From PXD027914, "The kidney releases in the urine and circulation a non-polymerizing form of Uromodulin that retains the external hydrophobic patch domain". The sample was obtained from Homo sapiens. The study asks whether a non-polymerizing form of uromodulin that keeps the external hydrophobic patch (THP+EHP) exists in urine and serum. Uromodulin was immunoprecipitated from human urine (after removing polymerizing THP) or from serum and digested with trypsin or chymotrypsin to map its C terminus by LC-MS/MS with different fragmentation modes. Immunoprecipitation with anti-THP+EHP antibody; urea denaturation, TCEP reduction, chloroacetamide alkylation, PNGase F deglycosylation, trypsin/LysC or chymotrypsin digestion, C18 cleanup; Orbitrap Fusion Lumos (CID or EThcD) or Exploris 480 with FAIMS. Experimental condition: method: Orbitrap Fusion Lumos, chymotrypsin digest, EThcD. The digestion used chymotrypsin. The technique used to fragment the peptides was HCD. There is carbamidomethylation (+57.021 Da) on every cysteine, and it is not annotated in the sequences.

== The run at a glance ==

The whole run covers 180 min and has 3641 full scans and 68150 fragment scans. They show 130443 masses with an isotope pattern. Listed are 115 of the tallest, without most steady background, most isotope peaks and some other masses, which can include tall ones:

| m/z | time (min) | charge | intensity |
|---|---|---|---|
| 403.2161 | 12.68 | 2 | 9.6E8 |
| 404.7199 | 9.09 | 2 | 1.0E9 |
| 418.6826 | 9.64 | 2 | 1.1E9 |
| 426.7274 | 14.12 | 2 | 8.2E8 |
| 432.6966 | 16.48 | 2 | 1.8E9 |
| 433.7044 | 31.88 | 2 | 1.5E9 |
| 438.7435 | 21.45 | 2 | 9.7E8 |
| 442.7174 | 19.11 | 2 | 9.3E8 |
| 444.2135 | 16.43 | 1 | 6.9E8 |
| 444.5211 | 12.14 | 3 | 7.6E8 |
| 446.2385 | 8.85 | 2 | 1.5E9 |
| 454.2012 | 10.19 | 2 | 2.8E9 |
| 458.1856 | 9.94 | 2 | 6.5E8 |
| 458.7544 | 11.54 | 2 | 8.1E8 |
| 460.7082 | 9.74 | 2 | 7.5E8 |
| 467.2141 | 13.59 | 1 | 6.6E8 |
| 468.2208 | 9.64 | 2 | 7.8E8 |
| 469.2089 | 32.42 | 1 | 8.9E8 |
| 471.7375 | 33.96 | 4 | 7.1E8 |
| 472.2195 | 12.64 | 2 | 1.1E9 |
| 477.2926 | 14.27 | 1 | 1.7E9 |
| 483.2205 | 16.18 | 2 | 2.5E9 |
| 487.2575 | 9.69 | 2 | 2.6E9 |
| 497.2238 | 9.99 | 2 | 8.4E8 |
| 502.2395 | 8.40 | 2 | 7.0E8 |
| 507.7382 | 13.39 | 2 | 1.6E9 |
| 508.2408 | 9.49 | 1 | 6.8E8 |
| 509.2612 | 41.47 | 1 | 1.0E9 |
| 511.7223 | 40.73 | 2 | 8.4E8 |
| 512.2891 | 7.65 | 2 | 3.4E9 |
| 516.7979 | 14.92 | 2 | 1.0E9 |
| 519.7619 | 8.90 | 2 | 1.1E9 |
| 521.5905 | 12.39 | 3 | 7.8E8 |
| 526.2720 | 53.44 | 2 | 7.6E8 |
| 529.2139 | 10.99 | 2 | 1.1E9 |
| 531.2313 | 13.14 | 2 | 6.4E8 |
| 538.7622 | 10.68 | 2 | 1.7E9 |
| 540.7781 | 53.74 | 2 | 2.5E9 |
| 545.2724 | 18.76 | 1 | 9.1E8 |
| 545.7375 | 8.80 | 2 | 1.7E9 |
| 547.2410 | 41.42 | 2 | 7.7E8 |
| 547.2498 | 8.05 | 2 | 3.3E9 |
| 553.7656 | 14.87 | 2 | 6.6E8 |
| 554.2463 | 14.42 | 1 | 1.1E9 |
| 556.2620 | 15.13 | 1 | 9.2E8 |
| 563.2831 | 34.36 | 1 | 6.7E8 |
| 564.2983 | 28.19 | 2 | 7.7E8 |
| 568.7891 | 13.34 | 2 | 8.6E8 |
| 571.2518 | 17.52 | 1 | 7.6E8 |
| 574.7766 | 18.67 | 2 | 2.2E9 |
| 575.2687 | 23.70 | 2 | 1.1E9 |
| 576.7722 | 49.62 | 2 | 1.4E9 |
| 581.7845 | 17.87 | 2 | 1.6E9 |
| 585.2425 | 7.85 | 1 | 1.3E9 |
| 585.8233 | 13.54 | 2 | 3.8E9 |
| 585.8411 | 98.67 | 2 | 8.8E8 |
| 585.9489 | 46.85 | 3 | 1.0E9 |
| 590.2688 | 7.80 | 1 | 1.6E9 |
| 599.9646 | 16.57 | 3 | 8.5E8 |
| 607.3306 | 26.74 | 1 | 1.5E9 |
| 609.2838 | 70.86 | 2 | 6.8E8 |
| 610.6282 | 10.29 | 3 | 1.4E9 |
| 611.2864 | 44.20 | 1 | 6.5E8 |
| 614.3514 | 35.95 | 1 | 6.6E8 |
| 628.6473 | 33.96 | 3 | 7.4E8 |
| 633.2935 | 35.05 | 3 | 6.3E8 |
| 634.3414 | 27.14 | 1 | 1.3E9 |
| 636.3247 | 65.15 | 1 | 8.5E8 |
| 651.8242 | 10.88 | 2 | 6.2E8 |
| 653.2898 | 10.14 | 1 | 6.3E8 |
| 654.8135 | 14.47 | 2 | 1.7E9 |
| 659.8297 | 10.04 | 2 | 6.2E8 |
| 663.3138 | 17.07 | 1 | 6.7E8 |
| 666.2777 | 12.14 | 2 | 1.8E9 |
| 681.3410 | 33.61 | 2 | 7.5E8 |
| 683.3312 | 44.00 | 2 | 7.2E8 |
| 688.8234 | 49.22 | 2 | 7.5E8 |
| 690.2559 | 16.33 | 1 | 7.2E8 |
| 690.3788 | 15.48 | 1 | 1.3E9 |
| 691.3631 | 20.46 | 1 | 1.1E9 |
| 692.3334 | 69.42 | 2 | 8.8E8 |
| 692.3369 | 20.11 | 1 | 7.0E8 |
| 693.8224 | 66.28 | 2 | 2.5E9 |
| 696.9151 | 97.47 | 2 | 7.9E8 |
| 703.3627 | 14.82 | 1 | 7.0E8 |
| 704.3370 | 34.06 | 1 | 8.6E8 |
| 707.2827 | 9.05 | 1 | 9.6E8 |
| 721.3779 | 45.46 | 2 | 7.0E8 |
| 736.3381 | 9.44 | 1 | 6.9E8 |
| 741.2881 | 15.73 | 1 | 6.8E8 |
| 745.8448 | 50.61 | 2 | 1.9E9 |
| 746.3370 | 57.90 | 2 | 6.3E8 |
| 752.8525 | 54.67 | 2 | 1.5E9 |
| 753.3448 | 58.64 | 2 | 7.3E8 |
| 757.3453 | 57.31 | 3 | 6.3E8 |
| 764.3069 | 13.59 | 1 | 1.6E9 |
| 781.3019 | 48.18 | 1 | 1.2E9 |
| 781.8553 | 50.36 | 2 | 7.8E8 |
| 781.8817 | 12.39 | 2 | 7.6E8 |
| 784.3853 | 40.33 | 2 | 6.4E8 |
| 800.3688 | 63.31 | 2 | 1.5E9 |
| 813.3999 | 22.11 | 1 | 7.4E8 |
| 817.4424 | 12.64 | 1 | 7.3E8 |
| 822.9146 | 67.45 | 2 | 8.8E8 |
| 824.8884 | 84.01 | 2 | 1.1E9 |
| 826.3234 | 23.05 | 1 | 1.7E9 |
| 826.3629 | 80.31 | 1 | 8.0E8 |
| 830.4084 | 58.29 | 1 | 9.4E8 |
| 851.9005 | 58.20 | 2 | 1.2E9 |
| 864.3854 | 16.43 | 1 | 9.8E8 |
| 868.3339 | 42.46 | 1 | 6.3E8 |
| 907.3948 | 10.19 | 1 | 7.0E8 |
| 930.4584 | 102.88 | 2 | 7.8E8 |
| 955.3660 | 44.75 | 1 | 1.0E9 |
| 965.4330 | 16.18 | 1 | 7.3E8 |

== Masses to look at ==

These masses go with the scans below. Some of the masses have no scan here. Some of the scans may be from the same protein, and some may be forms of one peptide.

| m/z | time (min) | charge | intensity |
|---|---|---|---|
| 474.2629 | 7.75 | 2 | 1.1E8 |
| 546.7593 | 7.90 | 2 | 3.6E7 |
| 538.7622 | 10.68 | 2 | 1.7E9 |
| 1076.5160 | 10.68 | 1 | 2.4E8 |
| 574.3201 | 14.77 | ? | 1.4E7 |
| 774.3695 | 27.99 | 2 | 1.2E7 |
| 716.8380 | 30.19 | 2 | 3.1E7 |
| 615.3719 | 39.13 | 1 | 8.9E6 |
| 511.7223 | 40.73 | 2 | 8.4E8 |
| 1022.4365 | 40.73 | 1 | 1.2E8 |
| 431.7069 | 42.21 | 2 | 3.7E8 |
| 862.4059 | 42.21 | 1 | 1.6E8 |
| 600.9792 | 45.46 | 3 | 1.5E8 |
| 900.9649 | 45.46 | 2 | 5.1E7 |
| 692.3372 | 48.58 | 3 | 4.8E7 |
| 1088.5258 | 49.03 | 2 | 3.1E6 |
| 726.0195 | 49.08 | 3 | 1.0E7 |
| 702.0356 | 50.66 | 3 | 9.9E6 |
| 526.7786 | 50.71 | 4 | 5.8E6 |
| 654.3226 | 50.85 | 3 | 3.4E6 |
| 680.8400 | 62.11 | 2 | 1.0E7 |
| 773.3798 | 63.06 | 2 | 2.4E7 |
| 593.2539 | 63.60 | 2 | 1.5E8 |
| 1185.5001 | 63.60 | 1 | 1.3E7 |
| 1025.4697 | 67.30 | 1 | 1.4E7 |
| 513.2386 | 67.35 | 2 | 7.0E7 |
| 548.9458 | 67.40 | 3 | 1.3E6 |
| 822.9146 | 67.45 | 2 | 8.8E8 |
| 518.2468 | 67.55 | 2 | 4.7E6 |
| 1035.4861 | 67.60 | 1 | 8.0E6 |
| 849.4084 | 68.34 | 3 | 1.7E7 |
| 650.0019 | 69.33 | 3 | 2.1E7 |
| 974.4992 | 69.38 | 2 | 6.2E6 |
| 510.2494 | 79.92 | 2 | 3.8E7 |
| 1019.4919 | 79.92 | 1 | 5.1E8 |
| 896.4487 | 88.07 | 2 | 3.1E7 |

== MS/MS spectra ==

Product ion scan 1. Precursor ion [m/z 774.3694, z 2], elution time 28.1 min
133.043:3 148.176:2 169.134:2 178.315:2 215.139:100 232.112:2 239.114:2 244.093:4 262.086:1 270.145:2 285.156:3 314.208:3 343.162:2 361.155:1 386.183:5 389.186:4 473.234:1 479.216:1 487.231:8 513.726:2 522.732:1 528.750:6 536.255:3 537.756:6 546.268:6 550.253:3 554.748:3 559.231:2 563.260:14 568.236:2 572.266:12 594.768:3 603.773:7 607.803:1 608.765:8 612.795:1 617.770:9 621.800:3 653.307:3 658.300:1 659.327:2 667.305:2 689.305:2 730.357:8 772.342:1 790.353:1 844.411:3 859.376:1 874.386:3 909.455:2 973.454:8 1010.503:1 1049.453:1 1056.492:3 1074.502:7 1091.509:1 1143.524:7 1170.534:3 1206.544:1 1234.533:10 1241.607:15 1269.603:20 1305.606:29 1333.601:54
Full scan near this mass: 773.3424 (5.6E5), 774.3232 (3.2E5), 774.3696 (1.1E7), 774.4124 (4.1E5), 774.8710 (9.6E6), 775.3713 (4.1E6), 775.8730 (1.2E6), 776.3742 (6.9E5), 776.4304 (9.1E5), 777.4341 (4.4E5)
Top hit: VGQGGARM(+15.99)AETCVPV (0.99)
Ion assignments:
y2 215.139
y3 314.208
b3 285.156
b9 844.411
b10 973.454
b10(2+) 487.231
b11 1074.502
b11(2+) 537.756
b12 1234.533
b12(2+) 617.770
b13 1333.601
b13(2+) 667.305
b10-CH4SO 909.455
b11-CH4SO 1010.503
b11-H2O 1056.492
b11-H2O(2+) 528.750
b12-CH4SO 1170.534
b12-H2O(2+) 608.765
b13-CH4SO 1269.603
b13-H2O(2+) 658.300
a12 1206.544
a13 1305.606
internal TC 262.086
internal TCV 361.155
immonium C(cam) 133.043

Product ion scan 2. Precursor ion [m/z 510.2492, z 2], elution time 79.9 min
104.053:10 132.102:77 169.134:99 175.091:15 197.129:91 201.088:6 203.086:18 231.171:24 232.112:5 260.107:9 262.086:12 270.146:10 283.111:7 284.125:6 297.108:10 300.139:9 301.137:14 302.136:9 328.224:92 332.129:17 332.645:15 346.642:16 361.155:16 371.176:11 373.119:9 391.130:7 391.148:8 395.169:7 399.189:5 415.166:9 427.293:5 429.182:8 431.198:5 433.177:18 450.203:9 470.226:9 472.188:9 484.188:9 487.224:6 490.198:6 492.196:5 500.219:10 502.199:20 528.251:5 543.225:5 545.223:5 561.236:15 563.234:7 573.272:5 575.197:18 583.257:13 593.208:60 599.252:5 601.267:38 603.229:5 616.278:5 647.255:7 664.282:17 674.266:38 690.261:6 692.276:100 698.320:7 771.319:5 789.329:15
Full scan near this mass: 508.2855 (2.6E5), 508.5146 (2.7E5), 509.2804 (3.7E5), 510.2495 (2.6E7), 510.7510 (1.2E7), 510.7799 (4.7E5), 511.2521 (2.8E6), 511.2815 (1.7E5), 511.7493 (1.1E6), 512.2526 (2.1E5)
Top hit: MAETCVPVL (0.99)
Ion assignments:
y1 132.102
y2 231.171
y3 328.224
y4 427.293
b2 203.086
b3 332.129
b4 433.177
b5 593.208
b6 692.276
b7 789.329
b4-H2O 415.166
b5-H2O 575.197
b6-H2O 674.266
b7-H2O 771.319
a2 175.091
a6 664.282
internal VP-CO 169.134
internal VP 197.129
internal AE 201.088
internal CV-CO 232.112
internal CV 260.107
internal TC 262.086
internal AET-H2O 284.125
internal AET 302.136
internal TCV 361.155
internal ETC-H2O 373.119
internal ETC 391.130
internal ETCV 490.198
immonium M 104.053

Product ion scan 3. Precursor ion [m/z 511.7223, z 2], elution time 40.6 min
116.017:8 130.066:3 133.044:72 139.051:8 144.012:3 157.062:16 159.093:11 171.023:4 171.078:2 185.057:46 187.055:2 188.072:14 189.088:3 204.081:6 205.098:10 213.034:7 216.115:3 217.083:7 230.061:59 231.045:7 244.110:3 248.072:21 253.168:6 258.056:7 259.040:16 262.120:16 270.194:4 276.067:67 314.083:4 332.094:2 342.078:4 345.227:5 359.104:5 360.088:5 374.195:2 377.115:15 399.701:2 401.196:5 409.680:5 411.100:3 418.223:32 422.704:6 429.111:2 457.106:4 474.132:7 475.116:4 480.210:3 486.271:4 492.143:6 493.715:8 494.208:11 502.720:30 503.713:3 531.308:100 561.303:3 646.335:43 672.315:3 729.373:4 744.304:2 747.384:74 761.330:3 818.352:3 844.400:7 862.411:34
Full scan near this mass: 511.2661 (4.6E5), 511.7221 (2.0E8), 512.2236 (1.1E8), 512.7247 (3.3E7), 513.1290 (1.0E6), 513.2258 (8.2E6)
Top hit: CDTDLRGW (0.99)
Ion assignments:
y1 205.098
y2 262.120
y3 418.223
y4 531.308
y5 646.335
y6 747.384
y6(2+) 374.195
y7 862.411
b2 276.067
b3 377.115
b4 492.143
b6 761.330
b7 818.352
b7(2+) 409.680
y2-H2O 244.110
y3-NH3 401.196
y6-H2O 729.373
y7-H2O 844.400
y7-H2O(2+) 422.704
b2-H2O 258.056
b3-H2O 359.104
b4-H2O 474.132
b6-NH3 744.304
a1 133.044
a2 248.072
p-H2O(2+) 502.720
internal DT-CO 189.088
internal DT 217.083
internal LR 270.194
internal TDLR 486.271
immonium W 159.093

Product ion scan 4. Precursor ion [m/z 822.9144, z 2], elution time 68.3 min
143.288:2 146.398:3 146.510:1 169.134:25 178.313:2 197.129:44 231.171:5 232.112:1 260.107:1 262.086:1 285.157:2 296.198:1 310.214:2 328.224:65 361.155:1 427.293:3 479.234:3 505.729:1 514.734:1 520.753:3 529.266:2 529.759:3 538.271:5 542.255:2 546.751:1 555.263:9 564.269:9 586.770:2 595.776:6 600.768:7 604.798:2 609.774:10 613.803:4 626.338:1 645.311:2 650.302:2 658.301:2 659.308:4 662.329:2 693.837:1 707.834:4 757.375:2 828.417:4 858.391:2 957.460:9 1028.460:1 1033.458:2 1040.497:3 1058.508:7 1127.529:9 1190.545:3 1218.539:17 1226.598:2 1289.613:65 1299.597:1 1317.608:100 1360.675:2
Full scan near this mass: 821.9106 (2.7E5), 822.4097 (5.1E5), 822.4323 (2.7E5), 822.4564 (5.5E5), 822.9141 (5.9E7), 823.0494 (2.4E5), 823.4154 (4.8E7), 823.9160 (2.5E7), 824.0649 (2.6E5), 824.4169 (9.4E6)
Relative to scan 2, this peptide measures about 625.33 Da heavier. The peaks in common include that scan's y2, y3 and y4. Shifted by that mass: scan 2's b2 to 828.417 (b9 here), b3 to 957.460 (b10 here), b4 to 1058.508 (b11 here), b5 to 1218.539 (b12 here), b6 to 1317.608 (b13 here).
Top hit: VGQGGARMAETCVPVL (0.99)
Ion assignments:
y2 231.171
y3 328.224
y4 427.293
y13 1360.675
b3 285.157
b7 626.338
b8 757.375
b9 828.417
b10 957.460
b10(2+) 479.234
b11 1058.508
b11(2+) 529.759
b12 1218.539
b12(2+) 609.774
b13 1317.608
b13(2+) 659.308
b14(2+) 707.834
y3-H2O 310.214
b11-H2O 1040.497
b11-H2O(2+) 520.753
b12-H2O(2+) 600.768
b13-H2O 1299.597
b13-H2O(2+) 650.302
a12 1190.545
a13 1289.613
internal VP-CO 169.134
internal VP 197.129
internal CV-CO 232.112
internal CV 260.107
internal TC 262.086
internal VPV 296.198
internal TCV 361.155

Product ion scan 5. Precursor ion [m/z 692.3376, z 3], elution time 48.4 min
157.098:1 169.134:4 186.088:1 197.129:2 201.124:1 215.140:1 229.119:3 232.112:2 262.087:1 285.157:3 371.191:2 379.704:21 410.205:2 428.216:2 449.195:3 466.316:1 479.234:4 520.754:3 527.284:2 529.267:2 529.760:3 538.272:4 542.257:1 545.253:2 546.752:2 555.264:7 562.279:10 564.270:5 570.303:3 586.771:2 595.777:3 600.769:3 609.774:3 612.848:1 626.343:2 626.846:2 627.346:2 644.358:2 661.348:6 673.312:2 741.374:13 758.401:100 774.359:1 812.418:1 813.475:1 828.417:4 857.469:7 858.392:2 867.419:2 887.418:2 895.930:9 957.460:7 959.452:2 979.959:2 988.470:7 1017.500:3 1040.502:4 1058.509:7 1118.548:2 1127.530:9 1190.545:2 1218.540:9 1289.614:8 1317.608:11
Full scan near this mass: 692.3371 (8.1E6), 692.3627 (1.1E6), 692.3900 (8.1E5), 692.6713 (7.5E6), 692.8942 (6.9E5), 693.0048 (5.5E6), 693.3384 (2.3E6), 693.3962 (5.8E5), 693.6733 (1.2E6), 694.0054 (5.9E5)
Compared with scan 4, the neutral mass is about 430.18 Da heavier. The peaks in common include that scan's b9, b10, b10(2+), b11, b11(2+), b12, b12(2+) and b13. Moved by the same mass: scan 4's y2 to 661.348 (y5 here), y3 to 758.401 (y6 here), y4 to 857.469 (y7 here).
Top hit: VGQGGARMAETCVPVLRCN (0.99)
Ion assignments:
y3 449.195
y4 562.279
y5 661.348
y6 758.401
y6(2+) 379.704
y7 857.469
y8 1017.500
y9 1118.548
y15(2+) 867.419
y16(2+) 895.930
y18(2+) 988.470
b2 157.098
b3 285.157
b7 626.343
b9 828.417
b10 957.460
b10(2+) 479.234
b11 1058.509
b11(2+) 529.760
b12 1218.540
b12(2+) 609.774
b13 1317.608
y4-NH3 545.253
y6-NH3 741.374
y6-NH3(2+) 371.191
y16-NH3(2+) 887.418
y18-NH3(2+) 979.959
b11-H2O 1040.502
b11-H2O(2+) 520.754
b12-H2O(2+) 600.769
a12 1190.545
a13 1289.614
internal VP-CO 169.134
internal GQ 186.088
internal VP 197.129
internal TC 262.087
internal PVLR 466.316

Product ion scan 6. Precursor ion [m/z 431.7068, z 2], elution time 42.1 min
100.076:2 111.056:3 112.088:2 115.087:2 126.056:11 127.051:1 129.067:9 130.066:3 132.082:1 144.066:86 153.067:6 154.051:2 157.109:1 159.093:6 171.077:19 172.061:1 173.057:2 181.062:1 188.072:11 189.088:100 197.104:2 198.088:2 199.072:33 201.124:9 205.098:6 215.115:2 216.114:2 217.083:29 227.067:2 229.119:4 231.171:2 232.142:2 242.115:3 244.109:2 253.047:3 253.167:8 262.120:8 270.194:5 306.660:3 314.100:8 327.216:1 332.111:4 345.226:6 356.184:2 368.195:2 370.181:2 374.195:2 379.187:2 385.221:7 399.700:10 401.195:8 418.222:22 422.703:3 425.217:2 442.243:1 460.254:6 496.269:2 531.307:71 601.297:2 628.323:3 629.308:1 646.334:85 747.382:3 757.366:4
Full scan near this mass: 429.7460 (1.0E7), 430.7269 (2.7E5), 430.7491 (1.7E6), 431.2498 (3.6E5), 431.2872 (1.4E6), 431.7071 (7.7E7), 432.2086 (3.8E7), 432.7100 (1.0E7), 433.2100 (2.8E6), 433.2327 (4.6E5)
Relative to scan 3, this peptide measures about 160.03 Da lighter. The peaks in common include that scan's y1, y2, y3, y4, y5, y6 and y6(2+). Moved by the same mass: that scan's b3 to 217.083 (b2 here), b4 to 332.111 (b3 here), b6 to 601.297 (b5 here).
Top hit: DTDLRGW (0.99)
Ion assignments:
y1 205.098
y2 262.120
y3 418.222
y4 531.307
y5 646.334
y6 747.382
y6(2+) 374.195
b2 217.083
b3 332.111
b5 601.297
y2-H2O 244.109
y3-NH3 401.195
y5-H2O 628.323
y5-NH3 629.308
b2-H2O 199.072
b3-H2O 314.100
a2 189.088
p-H2O(2+) 422.703
internal DL-CO 201.124
internal DL 229.119
internal LR 270.194
internal LRG 327.216
internal DLR 385.221
internal DLRG 442.243
immonium R-NH3 112.088
immonium W 159.093

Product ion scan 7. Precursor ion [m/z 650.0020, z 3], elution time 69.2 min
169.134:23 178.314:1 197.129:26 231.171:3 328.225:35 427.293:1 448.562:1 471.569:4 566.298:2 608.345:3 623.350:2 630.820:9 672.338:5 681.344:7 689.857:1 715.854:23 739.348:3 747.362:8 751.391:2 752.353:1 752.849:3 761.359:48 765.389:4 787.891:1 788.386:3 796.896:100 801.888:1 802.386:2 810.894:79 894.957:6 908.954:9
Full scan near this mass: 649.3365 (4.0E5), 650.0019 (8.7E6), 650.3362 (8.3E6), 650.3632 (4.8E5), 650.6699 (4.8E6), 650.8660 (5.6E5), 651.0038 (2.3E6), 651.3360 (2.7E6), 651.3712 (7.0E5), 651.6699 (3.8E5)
Compared with scan 4, the neutral mass is about 303.17 Da heavier. Shared peaks include that scan's y2, y3 and y4. Shifted by that mass, divided by the ion's charge: that scan's b10(2+) to 630.820 (b12(2+) here), b11(2+) to 681.344 (b13(2+) here), b12(2+) to 761.359 (b14(2+) here), b13(2+) to 810.894 (b15(2+) here).
Top hit: RFVGQGGARMAETCVPVL (0.90)
Ion assignments:
y2 231.171
y3 328.225
y4 427.293
b11(2+) 566.298
b12(2+) 630.820
b13(2+) 681.344
b14(2+) 761.359
b15(2+) 810.894
b17(2+) 908.954
b13-H2O(2+) 672.338
b14-H2O(2+) 752.353
b14-NH3(2+) 752.849
b15-H2O(2+) 801.888
b15-NH3(2+) 802.386
internal VP-CO 169.134
internal VP 197.129

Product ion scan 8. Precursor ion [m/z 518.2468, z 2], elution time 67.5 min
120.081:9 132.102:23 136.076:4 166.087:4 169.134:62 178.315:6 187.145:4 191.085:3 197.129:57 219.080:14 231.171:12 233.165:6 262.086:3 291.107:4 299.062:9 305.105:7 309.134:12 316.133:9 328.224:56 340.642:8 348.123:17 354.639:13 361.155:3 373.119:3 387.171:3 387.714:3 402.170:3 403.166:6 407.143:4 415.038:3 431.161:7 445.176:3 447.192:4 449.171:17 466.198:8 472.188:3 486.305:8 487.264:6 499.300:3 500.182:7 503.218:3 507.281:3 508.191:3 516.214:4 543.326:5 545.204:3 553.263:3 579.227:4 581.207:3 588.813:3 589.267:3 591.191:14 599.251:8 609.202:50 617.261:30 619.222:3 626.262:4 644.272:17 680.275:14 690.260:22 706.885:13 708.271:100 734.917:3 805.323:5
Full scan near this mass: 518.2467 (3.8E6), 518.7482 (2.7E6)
Relative to scan 2, this peptide measures about 16.00 Da heavier. Recurring here: that scan's y1, y2 and y3. Shifted by that mass: scan 2's b2 to 219.080, b3 to 348.123, b4 to 449.171, b5 to 609.202, b6 to 708.271.
Top hit: M(+15.99)AETCVPVL (0.99)
Ion assignments:
y1 132.102
y2 231.171
y3 328.224
b2 219.080
b3 348.123
b4 449.171
b5 609.202
b6 708.271
b7 805.323
b4-H2O 431.161
b5-CH4SO 545.204
b5-H2O 591.191
b6-CH4SO 644.272
b6-H2O 690.260
a2 191.085
a5 581.207
a6 680.275
internal VP-CO 169.134
internal VP 197.129
internal TC 262.086
internal TCV 361.155

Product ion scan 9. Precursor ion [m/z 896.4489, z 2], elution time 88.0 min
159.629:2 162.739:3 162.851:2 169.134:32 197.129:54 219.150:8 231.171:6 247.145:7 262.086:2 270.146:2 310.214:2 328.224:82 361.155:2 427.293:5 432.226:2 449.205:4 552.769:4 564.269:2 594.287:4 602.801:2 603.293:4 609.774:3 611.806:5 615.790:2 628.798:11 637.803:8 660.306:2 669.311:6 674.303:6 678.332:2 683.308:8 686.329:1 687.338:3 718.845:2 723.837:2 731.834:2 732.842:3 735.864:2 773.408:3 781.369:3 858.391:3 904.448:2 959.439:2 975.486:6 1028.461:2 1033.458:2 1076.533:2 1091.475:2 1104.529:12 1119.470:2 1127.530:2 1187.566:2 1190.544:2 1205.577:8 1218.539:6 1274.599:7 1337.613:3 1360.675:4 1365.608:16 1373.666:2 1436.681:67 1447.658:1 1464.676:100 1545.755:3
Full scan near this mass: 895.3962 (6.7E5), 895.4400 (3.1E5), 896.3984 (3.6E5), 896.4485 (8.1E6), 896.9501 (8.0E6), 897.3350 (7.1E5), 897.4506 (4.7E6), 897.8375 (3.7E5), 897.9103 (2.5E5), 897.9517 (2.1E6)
Compared with scan 4, the neutral mass is about 147.07 Da heavier. The peaks in common include that scan's y2, y3, y4 and y13. Shifted by that mass: scan 4's b3 to 432.226 (b4 here), b7 to 773.408 (b8 here), b8 to 904.448 (b9 here), b9 to 975.486 (b10 here), b10 to 1104.529 (b11 here).
Top hit: FVGQGGARMAETCVPVL (0.99)
Ion assignments:
y2 231.171
y3 328.224
y4 427.293
y13 1360.675
y15 1545.755
b2 247.145
b4 432.226
b8 773.408
b9 904.448
b10 975.486
b11 1104.529
b11(2+) 552.769
b12 1205.577
b12(2+) 603.293
b13 1365.608
b13(2+) 683.308
b14 1464.676
b14(2+) 732.842
b15(2+) 781.369
y3-H2O 310.214
y14-H2O(2+) 735.864
b12-H2O 1187.566
b12-H2O(2+) 594.287
b13-H2O(2+) 674.303
b14-NH3 1447.658
b14-H2O(2+) 723.837
a2 219.150
a11 1076.533
a13 1337.613
a14 1436.681
internal VP-CO 169.134
internal VP 197.129
internal TC 262.086
internal TCV 361.155

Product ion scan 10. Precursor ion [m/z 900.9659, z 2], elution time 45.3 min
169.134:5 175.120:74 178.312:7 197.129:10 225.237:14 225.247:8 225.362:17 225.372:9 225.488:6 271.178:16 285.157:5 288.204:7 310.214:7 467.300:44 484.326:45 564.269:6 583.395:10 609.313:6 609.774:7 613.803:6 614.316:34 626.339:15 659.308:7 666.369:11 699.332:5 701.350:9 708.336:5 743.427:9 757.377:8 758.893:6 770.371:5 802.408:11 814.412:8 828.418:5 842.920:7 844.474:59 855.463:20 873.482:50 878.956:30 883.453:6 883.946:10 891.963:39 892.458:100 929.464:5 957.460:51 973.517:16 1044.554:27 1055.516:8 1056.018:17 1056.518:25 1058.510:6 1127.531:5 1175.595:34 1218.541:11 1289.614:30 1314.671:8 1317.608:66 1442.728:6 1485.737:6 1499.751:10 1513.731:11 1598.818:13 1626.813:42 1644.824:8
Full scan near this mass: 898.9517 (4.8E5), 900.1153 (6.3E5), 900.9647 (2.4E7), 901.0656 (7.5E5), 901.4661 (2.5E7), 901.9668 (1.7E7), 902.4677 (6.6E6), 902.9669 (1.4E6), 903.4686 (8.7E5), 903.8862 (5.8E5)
Compared with scan 4, this peptide measures about 156.10 Da heavier. Shared peaks include scan 4's b8, b9, b10, b11, b12, b12(2+), b13 and b13(2+). Shifted by that mass: that scan's y3 to 484.326 (y4 here), y4 to 583.395 (y5 here).
Top hit: VGQGGARMAETCVPVLR (0.99)
Ion assignments:
y1 175.120
y2 288.204
y4 484.326
y5 583.395
y6 743.427
y7 844.474
y8 973.517
y9 1044.554
y10 1175.595
y14(2+) 758.893
y15 1644.824
b3 285.157
b7 626.339
b8 757.377
b9 828.418
b10 957.460
b11 1058.510
b12 1218.541
b12(2+) 609.774
b13 1317.608
b13(2+) 659.308
b15 1513.731
b16 1626.813
y2-NH3 271.178
y4-NH3 467.300
y11-NH3 1314.671
y13-NH3 1442.728
y14-NH3 1499.751
y15-NH3(2+) 814.412
y16-NH3(2+) 842.920
b7-NH3 609.313
a10 929.464
a13 1289.614
a15 1485.737
a16 1598.818
p-H2O(2+) 891.963
p-NH3(2+) 892.458
internal VP-CO 169.134
internal VP 197.129
internal PVL 310.214

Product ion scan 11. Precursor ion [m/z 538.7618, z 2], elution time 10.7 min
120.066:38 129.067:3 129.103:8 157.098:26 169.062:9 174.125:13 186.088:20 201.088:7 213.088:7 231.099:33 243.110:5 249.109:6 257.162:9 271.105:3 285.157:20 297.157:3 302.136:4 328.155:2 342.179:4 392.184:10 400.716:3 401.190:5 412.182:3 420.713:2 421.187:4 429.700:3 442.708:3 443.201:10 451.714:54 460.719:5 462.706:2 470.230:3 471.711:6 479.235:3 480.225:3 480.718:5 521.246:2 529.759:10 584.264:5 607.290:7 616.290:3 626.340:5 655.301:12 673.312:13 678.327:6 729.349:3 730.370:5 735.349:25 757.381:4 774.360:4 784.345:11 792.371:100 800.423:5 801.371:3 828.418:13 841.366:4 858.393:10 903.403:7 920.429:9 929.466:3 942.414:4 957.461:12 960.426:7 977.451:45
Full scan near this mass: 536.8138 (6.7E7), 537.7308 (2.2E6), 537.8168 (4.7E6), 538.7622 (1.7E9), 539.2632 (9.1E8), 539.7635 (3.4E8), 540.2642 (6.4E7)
Against scan 4, the neutral mass is about 568.31 Da lighter. The peaks in common include scan 4's b3, b7, b8, b9, b10 and b10(2+). Shifted by that mass: that scan's y13 to 792.371 (y8 here).
Top hit: VGQGGARMAET (0.99)
Ion assignments:
y1 120.066
y2 249.109
y5 607.290
y6 678.327
y7 735.349
y8 792.371
y9 920.429
y9(2+) 460.719
y10 977.451
b2 157.098
b3 285.157
b4 342.179
b7 626.340
b8 757.381
b9 828.418
b10 957.461
b10(2+) 479.235
y2-H2O 231.099
y3-H2O 302.136
y8-H2O 774.360
y9-NH3 903.403
y9-H2O(2+) 451.714
y10-NH3 960.426
y10-H2O(2+) 480.225
y10-NH3(2+) 480.718
a2 129.103
a3 257.162
a9 800.423
a10 929.466
p-H2O(2+) 529.759
internal GA 129.067
internal GQ 186.088
internal AE 201.088
internal GQG 243.110

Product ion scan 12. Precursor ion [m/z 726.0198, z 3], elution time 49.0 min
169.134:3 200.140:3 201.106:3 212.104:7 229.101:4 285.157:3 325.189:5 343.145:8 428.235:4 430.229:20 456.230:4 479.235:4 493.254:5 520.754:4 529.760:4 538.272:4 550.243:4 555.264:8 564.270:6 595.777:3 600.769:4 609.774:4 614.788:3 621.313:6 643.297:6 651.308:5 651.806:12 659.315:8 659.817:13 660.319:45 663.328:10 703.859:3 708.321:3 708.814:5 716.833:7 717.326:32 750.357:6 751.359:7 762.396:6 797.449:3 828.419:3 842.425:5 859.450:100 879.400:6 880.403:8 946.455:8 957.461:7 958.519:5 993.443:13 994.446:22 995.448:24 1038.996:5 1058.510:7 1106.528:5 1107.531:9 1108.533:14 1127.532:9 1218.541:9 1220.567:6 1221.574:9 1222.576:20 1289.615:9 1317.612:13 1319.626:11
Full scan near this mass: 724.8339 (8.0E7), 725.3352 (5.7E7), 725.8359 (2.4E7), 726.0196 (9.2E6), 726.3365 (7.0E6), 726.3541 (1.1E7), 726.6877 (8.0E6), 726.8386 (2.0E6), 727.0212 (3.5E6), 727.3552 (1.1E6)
Relative to scan 5, this peptide measures about 101.05 Da heavier. Recurring here: scan 5's b9, b10, b10(2+), b11, b11(2+), b12, b12(2+) and b13. Moved by the same mass, divided by the ion's charge: scan 5's y3 to 550.243 (y4 here), y4 to 663.328 (y5 here), y5 to 762.396 (y6 here), y6 to 859.450 (y7 here), y6(2+) to 430.229 (y7(2+) here).
Top hit: VGQGGARMAETCVPVLRCNT (0.99)
Ion assignments:
y4 550.243
y5 663.328
y6 762.396
y7 859.450
y7(2+) 430.229
y8 958.519
y17(2+) 946.455
y19(2+) 1038.996
b3 285.157
b9 828.419
b10 957.461
b10(2+) 479.235
b11 1058.510
b11(2+) 529.760
b12 1218.541
b12(2+) 609.774
b13 1317.612
b13(2+) 659.315
y7-NH3 842.425
b11-H2O(2+) 520.754
b12-H2O(2+) 600.769
a13 1289.615
internal CVPV 456.230

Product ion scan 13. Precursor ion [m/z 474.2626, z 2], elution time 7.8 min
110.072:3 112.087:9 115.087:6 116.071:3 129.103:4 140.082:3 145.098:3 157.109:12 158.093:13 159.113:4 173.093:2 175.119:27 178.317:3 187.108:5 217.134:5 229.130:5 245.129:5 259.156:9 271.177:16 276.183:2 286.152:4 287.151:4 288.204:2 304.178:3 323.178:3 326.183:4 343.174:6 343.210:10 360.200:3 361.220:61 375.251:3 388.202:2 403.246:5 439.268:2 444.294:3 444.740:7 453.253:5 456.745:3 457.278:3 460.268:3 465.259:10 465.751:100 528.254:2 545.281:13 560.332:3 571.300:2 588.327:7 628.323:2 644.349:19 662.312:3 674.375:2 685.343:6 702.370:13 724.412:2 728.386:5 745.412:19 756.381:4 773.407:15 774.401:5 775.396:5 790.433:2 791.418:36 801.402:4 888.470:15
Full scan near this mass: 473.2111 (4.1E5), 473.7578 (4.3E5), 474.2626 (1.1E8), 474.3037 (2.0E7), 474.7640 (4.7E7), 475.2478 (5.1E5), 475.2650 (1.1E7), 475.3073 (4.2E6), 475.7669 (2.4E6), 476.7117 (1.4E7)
Top hit: RFVGQGGAR (0.99)
Ion assignments:
y1 175.119
y4 360.200
y6 545.281
y7 644.349
y8 791.418
b2 304.178
b3 403.246
b4 460.268
b5 588.327
b6(2+) 323.178
b7 702.370
b8 773.407
y1-H2O 157.109
y1-NH3 158.093
y2-NH3 229.130
y3-NH3 286.152
y4-NH3 343.174
y6-NH3 528.254
b2-NH3 287.151
b5-NH3 571.300
b6-NH3 628.323
b7-NH3 685.343
b8-NH3 756.381
a2 276.183
a3 375.251
a5 560.332
a7 674.375
a8 745.412
p-H2O(2+) 465.259
p-NH3(2+) 465.751
immonium R-NH3 112.087

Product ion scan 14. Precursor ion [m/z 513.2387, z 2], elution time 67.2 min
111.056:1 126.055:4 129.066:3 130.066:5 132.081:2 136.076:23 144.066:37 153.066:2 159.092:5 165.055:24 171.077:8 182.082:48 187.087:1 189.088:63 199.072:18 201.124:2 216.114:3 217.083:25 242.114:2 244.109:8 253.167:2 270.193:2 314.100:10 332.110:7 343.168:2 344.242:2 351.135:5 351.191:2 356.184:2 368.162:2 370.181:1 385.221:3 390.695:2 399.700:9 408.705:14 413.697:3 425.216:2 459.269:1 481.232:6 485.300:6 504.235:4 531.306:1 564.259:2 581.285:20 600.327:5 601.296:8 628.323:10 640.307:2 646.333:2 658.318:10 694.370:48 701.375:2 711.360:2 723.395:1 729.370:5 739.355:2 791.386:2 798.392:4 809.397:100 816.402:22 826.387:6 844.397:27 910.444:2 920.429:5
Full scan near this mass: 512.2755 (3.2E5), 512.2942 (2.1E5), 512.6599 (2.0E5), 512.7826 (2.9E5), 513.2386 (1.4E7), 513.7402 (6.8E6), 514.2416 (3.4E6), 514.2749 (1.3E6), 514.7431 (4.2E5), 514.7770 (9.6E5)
Compared with scan 6, this peptide measures about 163.06 Da heavier. The peaks in common include that scan's b2, b3 and b5. Moved by the same mass: that scan's y1 to 368.162 (y2 here), y3 to 581.285 (y4 here), y4 to 694.370 (y5 here), y5 to 809.397 (y6 here), y6 to 910.444 (y7 here).
Top hit: DTDLRGWY (0.99)
Ion assignments:
y1 182.082
y2 368.162
y4 581.285
y5 694.370
y6 809.397
y7 910.444
b2 217.083
b3 332.110
b5 601.296
b6 658.318
b7 844.397
y4-NH3 564.259
y6-H2O 791.386
b2-H2O 199.072
b3-H2O 314.100
b6-H2O 640.307
b7-H2O 826.387
b7-H2O(2+) 413.697
a2 189.088
a7 816.402
p-H2O(2+) 504.235
internal GW-CO 216.114
internal GW 244.109
internal LR 270.193
internal DLR 385.221
immonium Y 136.076
immonium W 159.092

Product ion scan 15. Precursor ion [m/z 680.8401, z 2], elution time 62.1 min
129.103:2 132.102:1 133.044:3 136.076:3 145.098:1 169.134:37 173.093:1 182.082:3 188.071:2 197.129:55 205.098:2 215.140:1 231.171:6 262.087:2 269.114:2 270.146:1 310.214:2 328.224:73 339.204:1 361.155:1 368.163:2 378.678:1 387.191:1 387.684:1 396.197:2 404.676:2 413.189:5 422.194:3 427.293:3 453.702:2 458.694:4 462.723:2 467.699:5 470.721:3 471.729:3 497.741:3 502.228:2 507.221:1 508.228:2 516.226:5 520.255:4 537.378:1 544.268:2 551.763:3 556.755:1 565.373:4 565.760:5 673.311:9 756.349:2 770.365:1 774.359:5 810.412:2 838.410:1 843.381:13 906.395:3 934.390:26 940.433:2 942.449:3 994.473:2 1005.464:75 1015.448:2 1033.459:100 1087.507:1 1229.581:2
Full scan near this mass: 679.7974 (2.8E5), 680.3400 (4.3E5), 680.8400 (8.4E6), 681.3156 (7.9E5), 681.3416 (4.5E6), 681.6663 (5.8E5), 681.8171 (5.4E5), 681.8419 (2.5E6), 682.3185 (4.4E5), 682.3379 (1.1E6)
Compared with scan 4, this peptide measures about 284.15 Da lighter. Shared peaks include scan 4's y2, y3 and y4. Moved by the same mass, divided by the ion's charge: that scan's b9 to 544.268 (b6 here), b10 to 673.311 (b7 here), b11 to 774.359 (b8 here), b11(2+) to 387.684 (b8(2+) here), b12 to 934.390 (b9 here).
Top hit: GGARMAETCVPVL (0.99)
Ion assignments:
y1 132.102
y2 231.171
y3 328.224
y4 427.293
b6 544.268
b7 673.311
b8 774.359
b8(2+) 387.684
b9 934.390
b9(2+) 467.699
b10 1033.459
b11(2+) 565.760
b12 1229.581
y3-H2O 310.214
b8-H2O 756.349
b8-H2O(2+) 378.678
b9-H2O(2+) 458.694
b10-H2O 1015.448
b10-H2O(2+) 508.228
b11-H2O(2+) 556.755
a9 906.395
a10 1005.464
internal VP-CO 169.134
internal VP 197.129
internal TC 262.087
internal TCV 361.155
immonium C(cam) 133.044

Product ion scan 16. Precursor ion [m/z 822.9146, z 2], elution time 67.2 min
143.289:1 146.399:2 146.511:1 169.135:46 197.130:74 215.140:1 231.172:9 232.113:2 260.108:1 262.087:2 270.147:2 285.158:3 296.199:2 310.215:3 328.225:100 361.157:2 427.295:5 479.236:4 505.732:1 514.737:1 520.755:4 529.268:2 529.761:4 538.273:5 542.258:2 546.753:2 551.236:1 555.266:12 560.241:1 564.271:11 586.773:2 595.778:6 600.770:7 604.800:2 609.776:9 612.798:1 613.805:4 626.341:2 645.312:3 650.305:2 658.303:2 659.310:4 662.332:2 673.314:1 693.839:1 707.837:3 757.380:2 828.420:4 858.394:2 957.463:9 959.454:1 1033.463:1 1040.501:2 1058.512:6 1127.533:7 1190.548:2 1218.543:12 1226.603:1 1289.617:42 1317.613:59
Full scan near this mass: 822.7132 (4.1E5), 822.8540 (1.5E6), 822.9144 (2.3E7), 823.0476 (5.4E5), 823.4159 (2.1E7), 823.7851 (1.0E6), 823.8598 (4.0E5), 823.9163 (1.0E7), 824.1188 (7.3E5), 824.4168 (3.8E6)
Same precursor as scan 4. The peaks in common include that scan's b12, b12(2+), b13, b13(2+), b14(2+), y2, y3 and y4.
Top hit: VGQGGARMAETCVPVL (0.99)
Ion assignments:
y2 231.172
y3 328.225
y4 427.295
b3 285.158
b7 626.341
b8 757.380
b9 828.420
b10 957.463
b10(2+) 479.236
b11 1058.512
b11(2+) 529.761
b12 1218.543
b12(2+) 609.776
b13 1317.613
b13(2+) 659.310
b14(2+) 707.837
y3-H2O 310.215
b11-H2O 1040.501
b11-H2O(2+) 520.755
b12-H2O(2+) 600.770
b13-H2O(2+) 650.305
a12 1190.548
a13 1289.617
internal VP-CO 169.135
internal VP 197.130
internal CV-CO 232.113
internal CV 260.108
internal TC 262.087
internal VPV 296.199
internal TCV 361.157

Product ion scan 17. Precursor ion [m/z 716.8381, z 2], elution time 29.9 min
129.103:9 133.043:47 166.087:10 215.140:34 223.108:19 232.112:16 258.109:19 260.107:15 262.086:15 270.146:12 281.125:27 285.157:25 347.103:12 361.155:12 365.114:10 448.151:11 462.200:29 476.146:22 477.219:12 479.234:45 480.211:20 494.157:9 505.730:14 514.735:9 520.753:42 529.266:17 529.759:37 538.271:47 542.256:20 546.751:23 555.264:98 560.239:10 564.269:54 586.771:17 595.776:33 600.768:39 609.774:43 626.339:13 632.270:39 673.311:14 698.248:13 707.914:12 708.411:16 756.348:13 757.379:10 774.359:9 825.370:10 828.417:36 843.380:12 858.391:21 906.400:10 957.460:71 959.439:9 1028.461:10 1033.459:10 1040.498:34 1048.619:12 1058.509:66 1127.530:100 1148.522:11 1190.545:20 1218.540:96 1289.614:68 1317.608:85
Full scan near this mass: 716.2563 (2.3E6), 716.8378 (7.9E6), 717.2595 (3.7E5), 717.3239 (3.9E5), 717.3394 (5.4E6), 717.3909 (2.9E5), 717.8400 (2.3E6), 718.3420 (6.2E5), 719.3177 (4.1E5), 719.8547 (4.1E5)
Relative to scan 4, this peptide measures about 212.15 Da lighter. The peaks in common include scan 4's b9, b10, b10(2+), b11, b11(2+), b12, b12(2+) and b13. Shifted by that mass: scan 4's y4 to 215.140 (y2 here), y13 to 1148.522 (y11 here).
Top hit: VGQGGARMAETCVP (0.99)
Ion assignments:
y2 215.140
y11 1148.522
b3 285.157
b7 626.339
b8 757.379
b9 828.417
b10 957.460
b10(2+) 479.234
b11 1058.509
b11(2+) 529.759
b12 1218.540
b12(2+) 609.774
b13 1317.608
b11-H2O 1040.498
b11-H2O(2+) 520.753
b12-H2O(2+) 600.768
a2 129.103
a12 1190.545
a13 1289.614
internal TCV 361.155
immonium C(cam) 133.043

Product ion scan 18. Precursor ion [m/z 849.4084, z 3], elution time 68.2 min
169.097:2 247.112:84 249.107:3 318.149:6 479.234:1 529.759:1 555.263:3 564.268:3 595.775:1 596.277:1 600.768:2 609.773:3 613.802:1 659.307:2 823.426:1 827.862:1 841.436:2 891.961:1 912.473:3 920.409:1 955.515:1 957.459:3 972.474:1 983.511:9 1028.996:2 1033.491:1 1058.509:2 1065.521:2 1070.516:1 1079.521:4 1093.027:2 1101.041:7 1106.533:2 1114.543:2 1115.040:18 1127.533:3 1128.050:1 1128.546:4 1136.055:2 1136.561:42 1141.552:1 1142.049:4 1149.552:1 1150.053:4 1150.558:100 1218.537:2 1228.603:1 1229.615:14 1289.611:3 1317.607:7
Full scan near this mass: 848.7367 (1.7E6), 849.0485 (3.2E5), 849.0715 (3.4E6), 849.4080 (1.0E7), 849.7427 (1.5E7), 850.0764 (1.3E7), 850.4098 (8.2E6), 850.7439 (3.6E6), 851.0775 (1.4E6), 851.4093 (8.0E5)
Against scan 12, this peptide measures about 370.17 Da heavier. Shared peaks include that scan's b10, b10(2+), b11, b11(2+), b12, b12(2+), b13 and b13(2+). Moved by the same mass: that scan's y4 to 920.409 (y8 here), y5 to 1033.491 (y9 here), y7 to 1229.615 (y11 here).
Top hit: VGQGGARMAETCVPVLRCNTAAPM (0.90)
Ion assignments:
y2 247.112
y3 318.149
y8 920.409
y9 1033.491
y11 1229.615
b10 957.459
b10(2+) 479.234
b11 1058.509
b11(2+) 529.759
b12 1218.537
b12(2+) 609.773
b13 1317.607
b13(2+) 659.307
b17(2+) 891.961
b19(2+) 1028.996
b20(2+) 1079.521
b21(2+) 1115.040
b22(2+) 1150.558
y10-H2O 1114.543
b12-H2O(2+) 600.768
b20-H2O(2+) 1070.516
b21-NH3(2+) 1106.533
b22-H2O(2+) 1141.552
b22-NH3(2+) 1142.049
a13 1289.611
internal AP 169.097

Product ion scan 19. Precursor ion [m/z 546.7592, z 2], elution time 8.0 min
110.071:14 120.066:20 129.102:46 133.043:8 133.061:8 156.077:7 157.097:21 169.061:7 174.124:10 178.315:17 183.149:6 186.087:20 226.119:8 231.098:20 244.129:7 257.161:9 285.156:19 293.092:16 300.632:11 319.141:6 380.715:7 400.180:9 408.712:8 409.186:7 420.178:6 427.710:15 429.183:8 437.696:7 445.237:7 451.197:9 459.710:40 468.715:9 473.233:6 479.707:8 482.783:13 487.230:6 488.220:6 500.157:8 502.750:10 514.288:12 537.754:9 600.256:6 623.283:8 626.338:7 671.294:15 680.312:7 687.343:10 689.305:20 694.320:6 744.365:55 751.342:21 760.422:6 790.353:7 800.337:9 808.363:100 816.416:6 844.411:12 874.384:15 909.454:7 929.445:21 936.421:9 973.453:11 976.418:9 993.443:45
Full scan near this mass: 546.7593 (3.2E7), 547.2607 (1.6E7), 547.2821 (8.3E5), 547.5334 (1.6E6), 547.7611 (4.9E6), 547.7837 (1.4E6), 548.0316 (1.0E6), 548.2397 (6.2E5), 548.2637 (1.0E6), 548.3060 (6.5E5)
Relative to scan 11, this peptide measures about 15.99 Da heavier. Shared peaks include that scan's b2, b3, b7 and y1. Moved by the same mass, divided by the ion's charge: scan 11's b9 to 844.411, b10 to 973.453, b10(2+) to 487.230, y5 to 623.283, y6 to 694.320.
Top hit: VGQGGARM(+15.99)AET (0.99)
Ion assignments:
y1 120.066
y5 623.283
y6 694.320
y7 751.342
y8 808.363
y9 936.421
y9(2+) 468.715
y10 993.443
b2 157.097
b3 285.156
b7 626.338
b9 844.411
b10 973.453
b10(2+) 487.230
y2-H2O 231.098
y7-CH4SO 687.343
y8-CH4SO 744.365
y8-H2O 790.353
y9-H2O(2+) 459.710
y10-CH4SO 929.445
y10-NH3 976.418
y10-H2O(2+) 488.220
b10-CH4SO 909.454
a2 129.102
a3 257.161
a9 816.416
p-H2O(2+) 537.754
internal GQ 186.087

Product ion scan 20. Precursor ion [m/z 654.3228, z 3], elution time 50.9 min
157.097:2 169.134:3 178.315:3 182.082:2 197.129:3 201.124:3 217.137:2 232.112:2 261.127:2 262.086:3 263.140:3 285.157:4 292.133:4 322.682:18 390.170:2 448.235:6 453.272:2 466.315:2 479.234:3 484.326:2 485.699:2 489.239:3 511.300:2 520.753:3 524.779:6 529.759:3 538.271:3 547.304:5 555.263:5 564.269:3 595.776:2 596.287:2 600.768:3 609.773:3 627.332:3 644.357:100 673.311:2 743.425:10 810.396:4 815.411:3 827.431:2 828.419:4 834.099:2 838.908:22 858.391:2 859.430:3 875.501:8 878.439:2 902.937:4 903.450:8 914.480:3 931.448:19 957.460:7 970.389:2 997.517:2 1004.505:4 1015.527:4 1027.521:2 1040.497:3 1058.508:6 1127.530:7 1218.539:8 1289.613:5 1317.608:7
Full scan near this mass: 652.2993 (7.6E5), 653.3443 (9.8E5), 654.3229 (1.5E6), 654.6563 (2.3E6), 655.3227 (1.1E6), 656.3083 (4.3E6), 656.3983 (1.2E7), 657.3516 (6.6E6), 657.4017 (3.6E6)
Relative to scan 5, the neutral mass is about 114.04 Da lighter. Recurring here: that scan's b9, b10, b10(2+), b11, b11(2+), b12, b12(2+) and b13. Shifted by that mass, divided by the ion's charge: scan 5's y4 to 448.235 (y3 here), y5 to 547.304 (y4 here), y6 to 644.357 (y5 here), y6(2+) to 322.682 (y5(2+) here), y7 to 743.425 (y6 here).
Top hit: VGQGGARMAETCVPVLRC (0.99)
Ion assignments:
y3 448.235
y4 547.304
y5 644.357
y5(2+) 322.682
y6 743.425
y7 903.450
y8 1004.505
y14(2+) 810.396
y15(2+) 838.908
y16(2+) 902.937
y17(2+) 931.448
b2 157.097
b3 285.157
b9 828.419
b10 957.460
b10(2+) 479.234
b11 1058.508
b11(2+) 529.759
b12 1218.539
b12(2+) 609.773
b13 1317.608
y5-NH3 627.332
b11-H2O 1040.497
b11-H2O(2+) 520.753
b12-H2O(2+) 600.768
a13 1289.613
internal VP-CO 169.134
internal VP 197.129
internal TC 262.086
internal PVLR 466.315

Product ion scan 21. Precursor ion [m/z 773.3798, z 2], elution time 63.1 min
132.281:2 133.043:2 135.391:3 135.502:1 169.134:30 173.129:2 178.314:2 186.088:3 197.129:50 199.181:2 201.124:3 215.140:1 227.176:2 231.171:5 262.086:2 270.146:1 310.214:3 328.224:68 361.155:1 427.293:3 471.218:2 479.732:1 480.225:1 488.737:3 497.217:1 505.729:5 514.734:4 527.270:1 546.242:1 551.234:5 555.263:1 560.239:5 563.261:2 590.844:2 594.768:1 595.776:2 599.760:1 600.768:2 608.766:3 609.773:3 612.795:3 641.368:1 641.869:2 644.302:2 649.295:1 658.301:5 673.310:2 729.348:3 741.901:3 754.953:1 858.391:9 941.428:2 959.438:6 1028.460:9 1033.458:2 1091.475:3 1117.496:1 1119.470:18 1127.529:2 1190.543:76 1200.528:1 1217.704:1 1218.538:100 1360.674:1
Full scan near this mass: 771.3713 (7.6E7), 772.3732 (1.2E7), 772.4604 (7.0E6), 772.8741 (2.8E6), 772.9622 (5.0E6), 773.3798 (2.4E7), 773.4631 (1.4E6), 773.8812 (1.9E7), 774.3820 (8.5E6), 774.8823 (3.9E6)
Compared with scan 4, this peptide measures about 99.07 Da lighter. The peaks in common include that scan's y2, y3, y4 and y13. Shifted by that mass: scan 4's b3 to 186.088 (b2 here), b7 to 527.270 (b6 here), b9 to 729.348 (b8 here), b10 to 858.391 (b9 here), b11 to 959.438 (b10 here).
Top hit: GQGGARMAETCVPVL (0.99)
Ion assignments:
y2 231.171
y3 328.224
y4 427.293
y13 1360.674
b2 186.088
b6 527.270
b8 729.348
b9 858.391
b10 959.438
b10(2+) 480.225
b11 1119.470
b11(2+) 560.239
b12 1218.538
b12(2+) 609.773
y3-H2O 310.214
b10-H2O 941.428
b10-H2O(2+) 471.218
b11-H2O(2+) 551.234
b12-H2O 1200.528
b12-H2O(2+) 600.768
b13-H2O(2+) 649.295
a11 1091.475
a12 1190.543
internal VP-CO 169.134
internal VP 197.129
internal TC 262.086
internal TCV 361.155
immonium C(cam) 133.043

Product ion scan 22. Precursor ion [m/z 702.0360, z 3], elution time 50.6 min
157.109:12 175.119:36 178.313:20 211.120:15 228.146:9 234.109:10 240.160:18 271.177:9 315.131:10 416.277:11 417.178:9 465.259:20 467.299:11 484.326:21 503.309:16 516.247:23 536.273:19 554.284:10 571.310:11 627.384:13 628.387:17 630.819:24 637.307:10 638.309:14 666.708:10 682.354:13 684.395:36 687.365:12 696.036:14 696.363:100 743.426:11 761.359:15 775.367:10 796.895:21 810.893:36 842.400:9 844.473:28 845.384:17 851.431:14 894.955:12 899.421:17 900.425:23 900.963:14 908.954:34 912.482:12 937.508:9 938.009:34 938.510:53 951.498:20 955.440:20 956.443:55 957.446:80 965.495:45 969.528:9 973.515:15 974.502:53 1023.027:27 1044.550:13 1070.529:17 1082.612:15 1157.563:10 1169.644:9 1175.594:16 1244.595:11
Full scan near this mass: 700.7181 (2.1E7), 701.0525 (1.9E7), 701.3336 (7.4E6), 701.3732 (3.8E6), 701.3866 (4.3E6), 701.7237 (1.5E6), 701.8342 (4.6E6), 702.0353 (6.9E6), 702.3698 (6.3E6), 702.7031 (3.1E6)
Relative to scan 7, this peptide measures about 156.10 Da heavier. The peaks in common include that scan's b12(2+), b14(2+), b15(2+) and b17(2+). Shifted by that mass: scan 7's y3 to 484.326 (y4 here).
Top hit: RFVGQGGARMAETCVPVLR (0.99)
Ion assignments:
y1 175.119
y4 484.326
y6 743.426
y7 844.473
y8 973.515
y9 1044.550
y10 1175.594
y16(2+) 851.431
y17(2+) 900.963
y18(2+) 974.502
b9(2+) 465.259
b12(2+) 630.819
b14(2+) 761.359
b15(2+) 810.893
b17(2+) 908.954
b18(2+) 965.495
y1-H2O 157.109
y2-NH3 271.177
y4-NH3 467.299
b9-NH3 912.482
p-H2O(3+) 696.036
p-NH3(3+) 696.363
internal AR 228.146

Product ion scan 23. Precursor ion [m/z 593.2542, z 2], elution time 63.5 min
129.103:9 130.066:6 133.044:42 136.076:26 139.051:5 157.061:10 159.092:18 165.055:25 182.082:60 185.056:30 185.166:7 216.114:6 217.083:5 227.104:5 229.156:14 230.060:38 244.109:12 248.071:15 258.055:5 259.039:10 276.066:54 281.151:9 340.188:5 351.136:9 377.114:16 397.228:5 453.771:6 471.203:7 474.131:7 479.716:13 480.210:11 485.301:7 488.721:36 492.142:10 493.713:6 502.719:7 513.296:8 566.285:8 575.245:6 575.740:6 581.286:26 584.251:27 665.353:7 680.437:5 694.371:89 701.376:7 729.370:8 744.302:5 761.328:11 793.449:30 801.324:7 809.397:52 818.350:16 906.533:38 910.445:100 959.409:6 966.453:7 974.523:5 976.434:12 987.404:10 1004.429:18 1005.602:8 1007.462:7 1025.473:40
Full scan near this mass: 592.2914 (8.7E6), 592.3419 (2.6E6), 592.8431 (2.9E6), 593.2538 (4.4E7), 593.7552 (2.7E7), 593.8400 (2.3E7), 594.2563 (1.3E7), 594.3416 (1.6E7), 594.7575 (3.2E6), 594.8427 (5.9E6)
Against scan 14, this peptide measures about 160.03 Da heavier. Recurring here: that scan's y1, y4, y5, y6 and y7. Moved by the same mass: that scan's b2 to 377.114 (b3 here), b3 to 492.142 (b4 here), b5 to 761.328 (b6 here), b6 to 818.350 (b7 here), b7 to 1004.429 (b8 here).
Top hit: CDTDLRGWY (0.99)
Ion assignments:
y1 182.082
y4 581.286
y5 694.371
y6 809.397
y7 910.445
y8 1025.473
b2 276.066
b3 377.114
b4 492.142
b6 761.328
b7 818.350
b8 1004.429
b8(2+) 502.719
y8-H2O 1007.462
b2-H2O 258.055
b4-H2O 474.131
b6-NH3 744.302
b7-NH3 801.324
b8-NH3 987.404
b8-H2O(2+) 493.713
a1 133.044
a2 248.071
a8 976.434
p-H2O(2+) 584.251
internal GW-CO 216.114
internal DT 217.083
internal GW 244.109
internal LRGW 513.296
immonium Y 136.076
immonium W 159.092

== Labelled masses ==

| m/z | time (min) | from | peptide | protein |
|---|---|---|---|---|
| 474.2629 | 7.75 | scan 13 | RFVGQGGAR | UMOD |
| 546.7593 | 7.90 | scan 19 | VGQGGARM(+15.99)AET | UMOD |
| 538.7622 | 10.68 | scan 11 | VGQGGARMAET | UMOD |
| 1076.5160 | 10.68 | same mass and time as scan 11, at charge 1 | VGQGGARMAET | UMOD |
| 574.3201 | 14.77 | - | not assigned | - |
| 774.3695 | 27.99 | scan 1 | VGQGGARM(+15.99)AETCVPV | UMOD |
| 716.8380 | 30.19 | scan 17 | VGQGGARMAETCVP | UMOD |
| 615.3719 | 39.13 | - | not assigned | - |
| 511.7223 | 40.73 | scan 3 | CDTDLRGW | UMOD |
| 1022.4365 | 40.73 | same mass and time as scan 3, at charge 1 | CDTDLRGW | UMOD |
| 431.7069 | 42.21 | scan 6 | DTDLRGW | UMOD |
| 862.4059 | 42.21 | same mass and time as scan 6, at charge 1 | DTDLRGW | UMOD |
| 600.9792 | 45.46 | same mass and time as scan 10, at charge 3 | VGQGGARMAETCVPVLR | UMOD |
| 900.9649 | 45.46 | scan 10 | VGQGGARMAETCVPVLR | UMOD |
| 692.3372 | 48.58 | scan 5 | VGQGGARMAETCVPVLRCN | UMOD |
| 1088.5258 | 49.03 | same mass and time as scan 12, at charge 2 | VGQGGARMAETCVPVLRCNT | UMOD |
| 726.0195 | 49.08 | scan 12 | VGQGGARMAETCVPVLRCNT | UMOD |
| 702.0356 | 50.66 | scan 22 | RFVGQGGARMAETCVPVLR | UMOD |
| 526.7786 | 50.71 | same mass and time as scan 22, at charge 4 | RFVGQGGARMAETCVPVLR | UMOD |
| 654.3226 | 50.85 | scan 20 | VGQGGARMAETCVPVLRC | UMOD |
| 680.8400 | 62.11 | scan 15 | GGARMAETCVPVL | UMOD |
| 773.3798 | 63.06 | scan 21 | GQGGARMAETCVPVL | UMOD |
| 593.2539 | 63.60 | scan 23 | CDTDLRGWY | UMOD |
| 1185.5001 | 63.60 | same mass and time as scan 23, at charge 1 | CDTDLRGWY | UMOD |
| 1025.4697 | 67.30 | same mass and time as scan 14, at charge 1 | DTDLRGWY | UMOD |
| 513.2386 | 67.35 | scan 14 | DTDLRGWY | UMOD |
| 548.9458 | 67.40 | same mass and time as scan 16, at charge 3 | VGQGGARMAETCVPVL | UMOD |
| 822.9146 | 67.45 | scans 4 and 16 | VGQGGARMAETCVPVL | UMOD |
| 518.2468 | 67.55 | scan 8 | M(+15.99)AETCVPVL | UMOD |
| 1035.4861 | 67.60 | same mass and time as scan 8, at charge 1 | M(+15.99)AETCVPVL | UMOD |
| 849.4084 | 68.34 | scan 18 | VGQGGARMAETCVPVLRCNTAAPM | UMOD |
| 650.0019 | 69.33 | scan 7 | RFVGQGGARMAETCVPVL | UMOD |
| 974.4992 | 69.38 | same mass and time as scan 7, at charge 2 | RFVGQGGARMAETCVPVL | UMOD |
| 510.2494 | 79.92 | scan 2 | MAETCVPVL | UMOD |
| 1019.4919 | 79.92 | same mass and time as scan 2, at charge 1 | MAETCVPVL | UMOD |
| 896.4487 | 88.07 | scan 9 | FVGQGGARMAETCVPVL | UMOD |

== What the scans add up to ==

- Scans 1, 2, 3, 4, 5, 6, 7, 8, 9, 10, 11, 12, 13, 14, 15, 16, 17, 18, 19, 20, 21, 22 and 23: 20 peptides of Uromodulin (UMOD, P07911). These scans cover residues 195-229 of its 640 residues.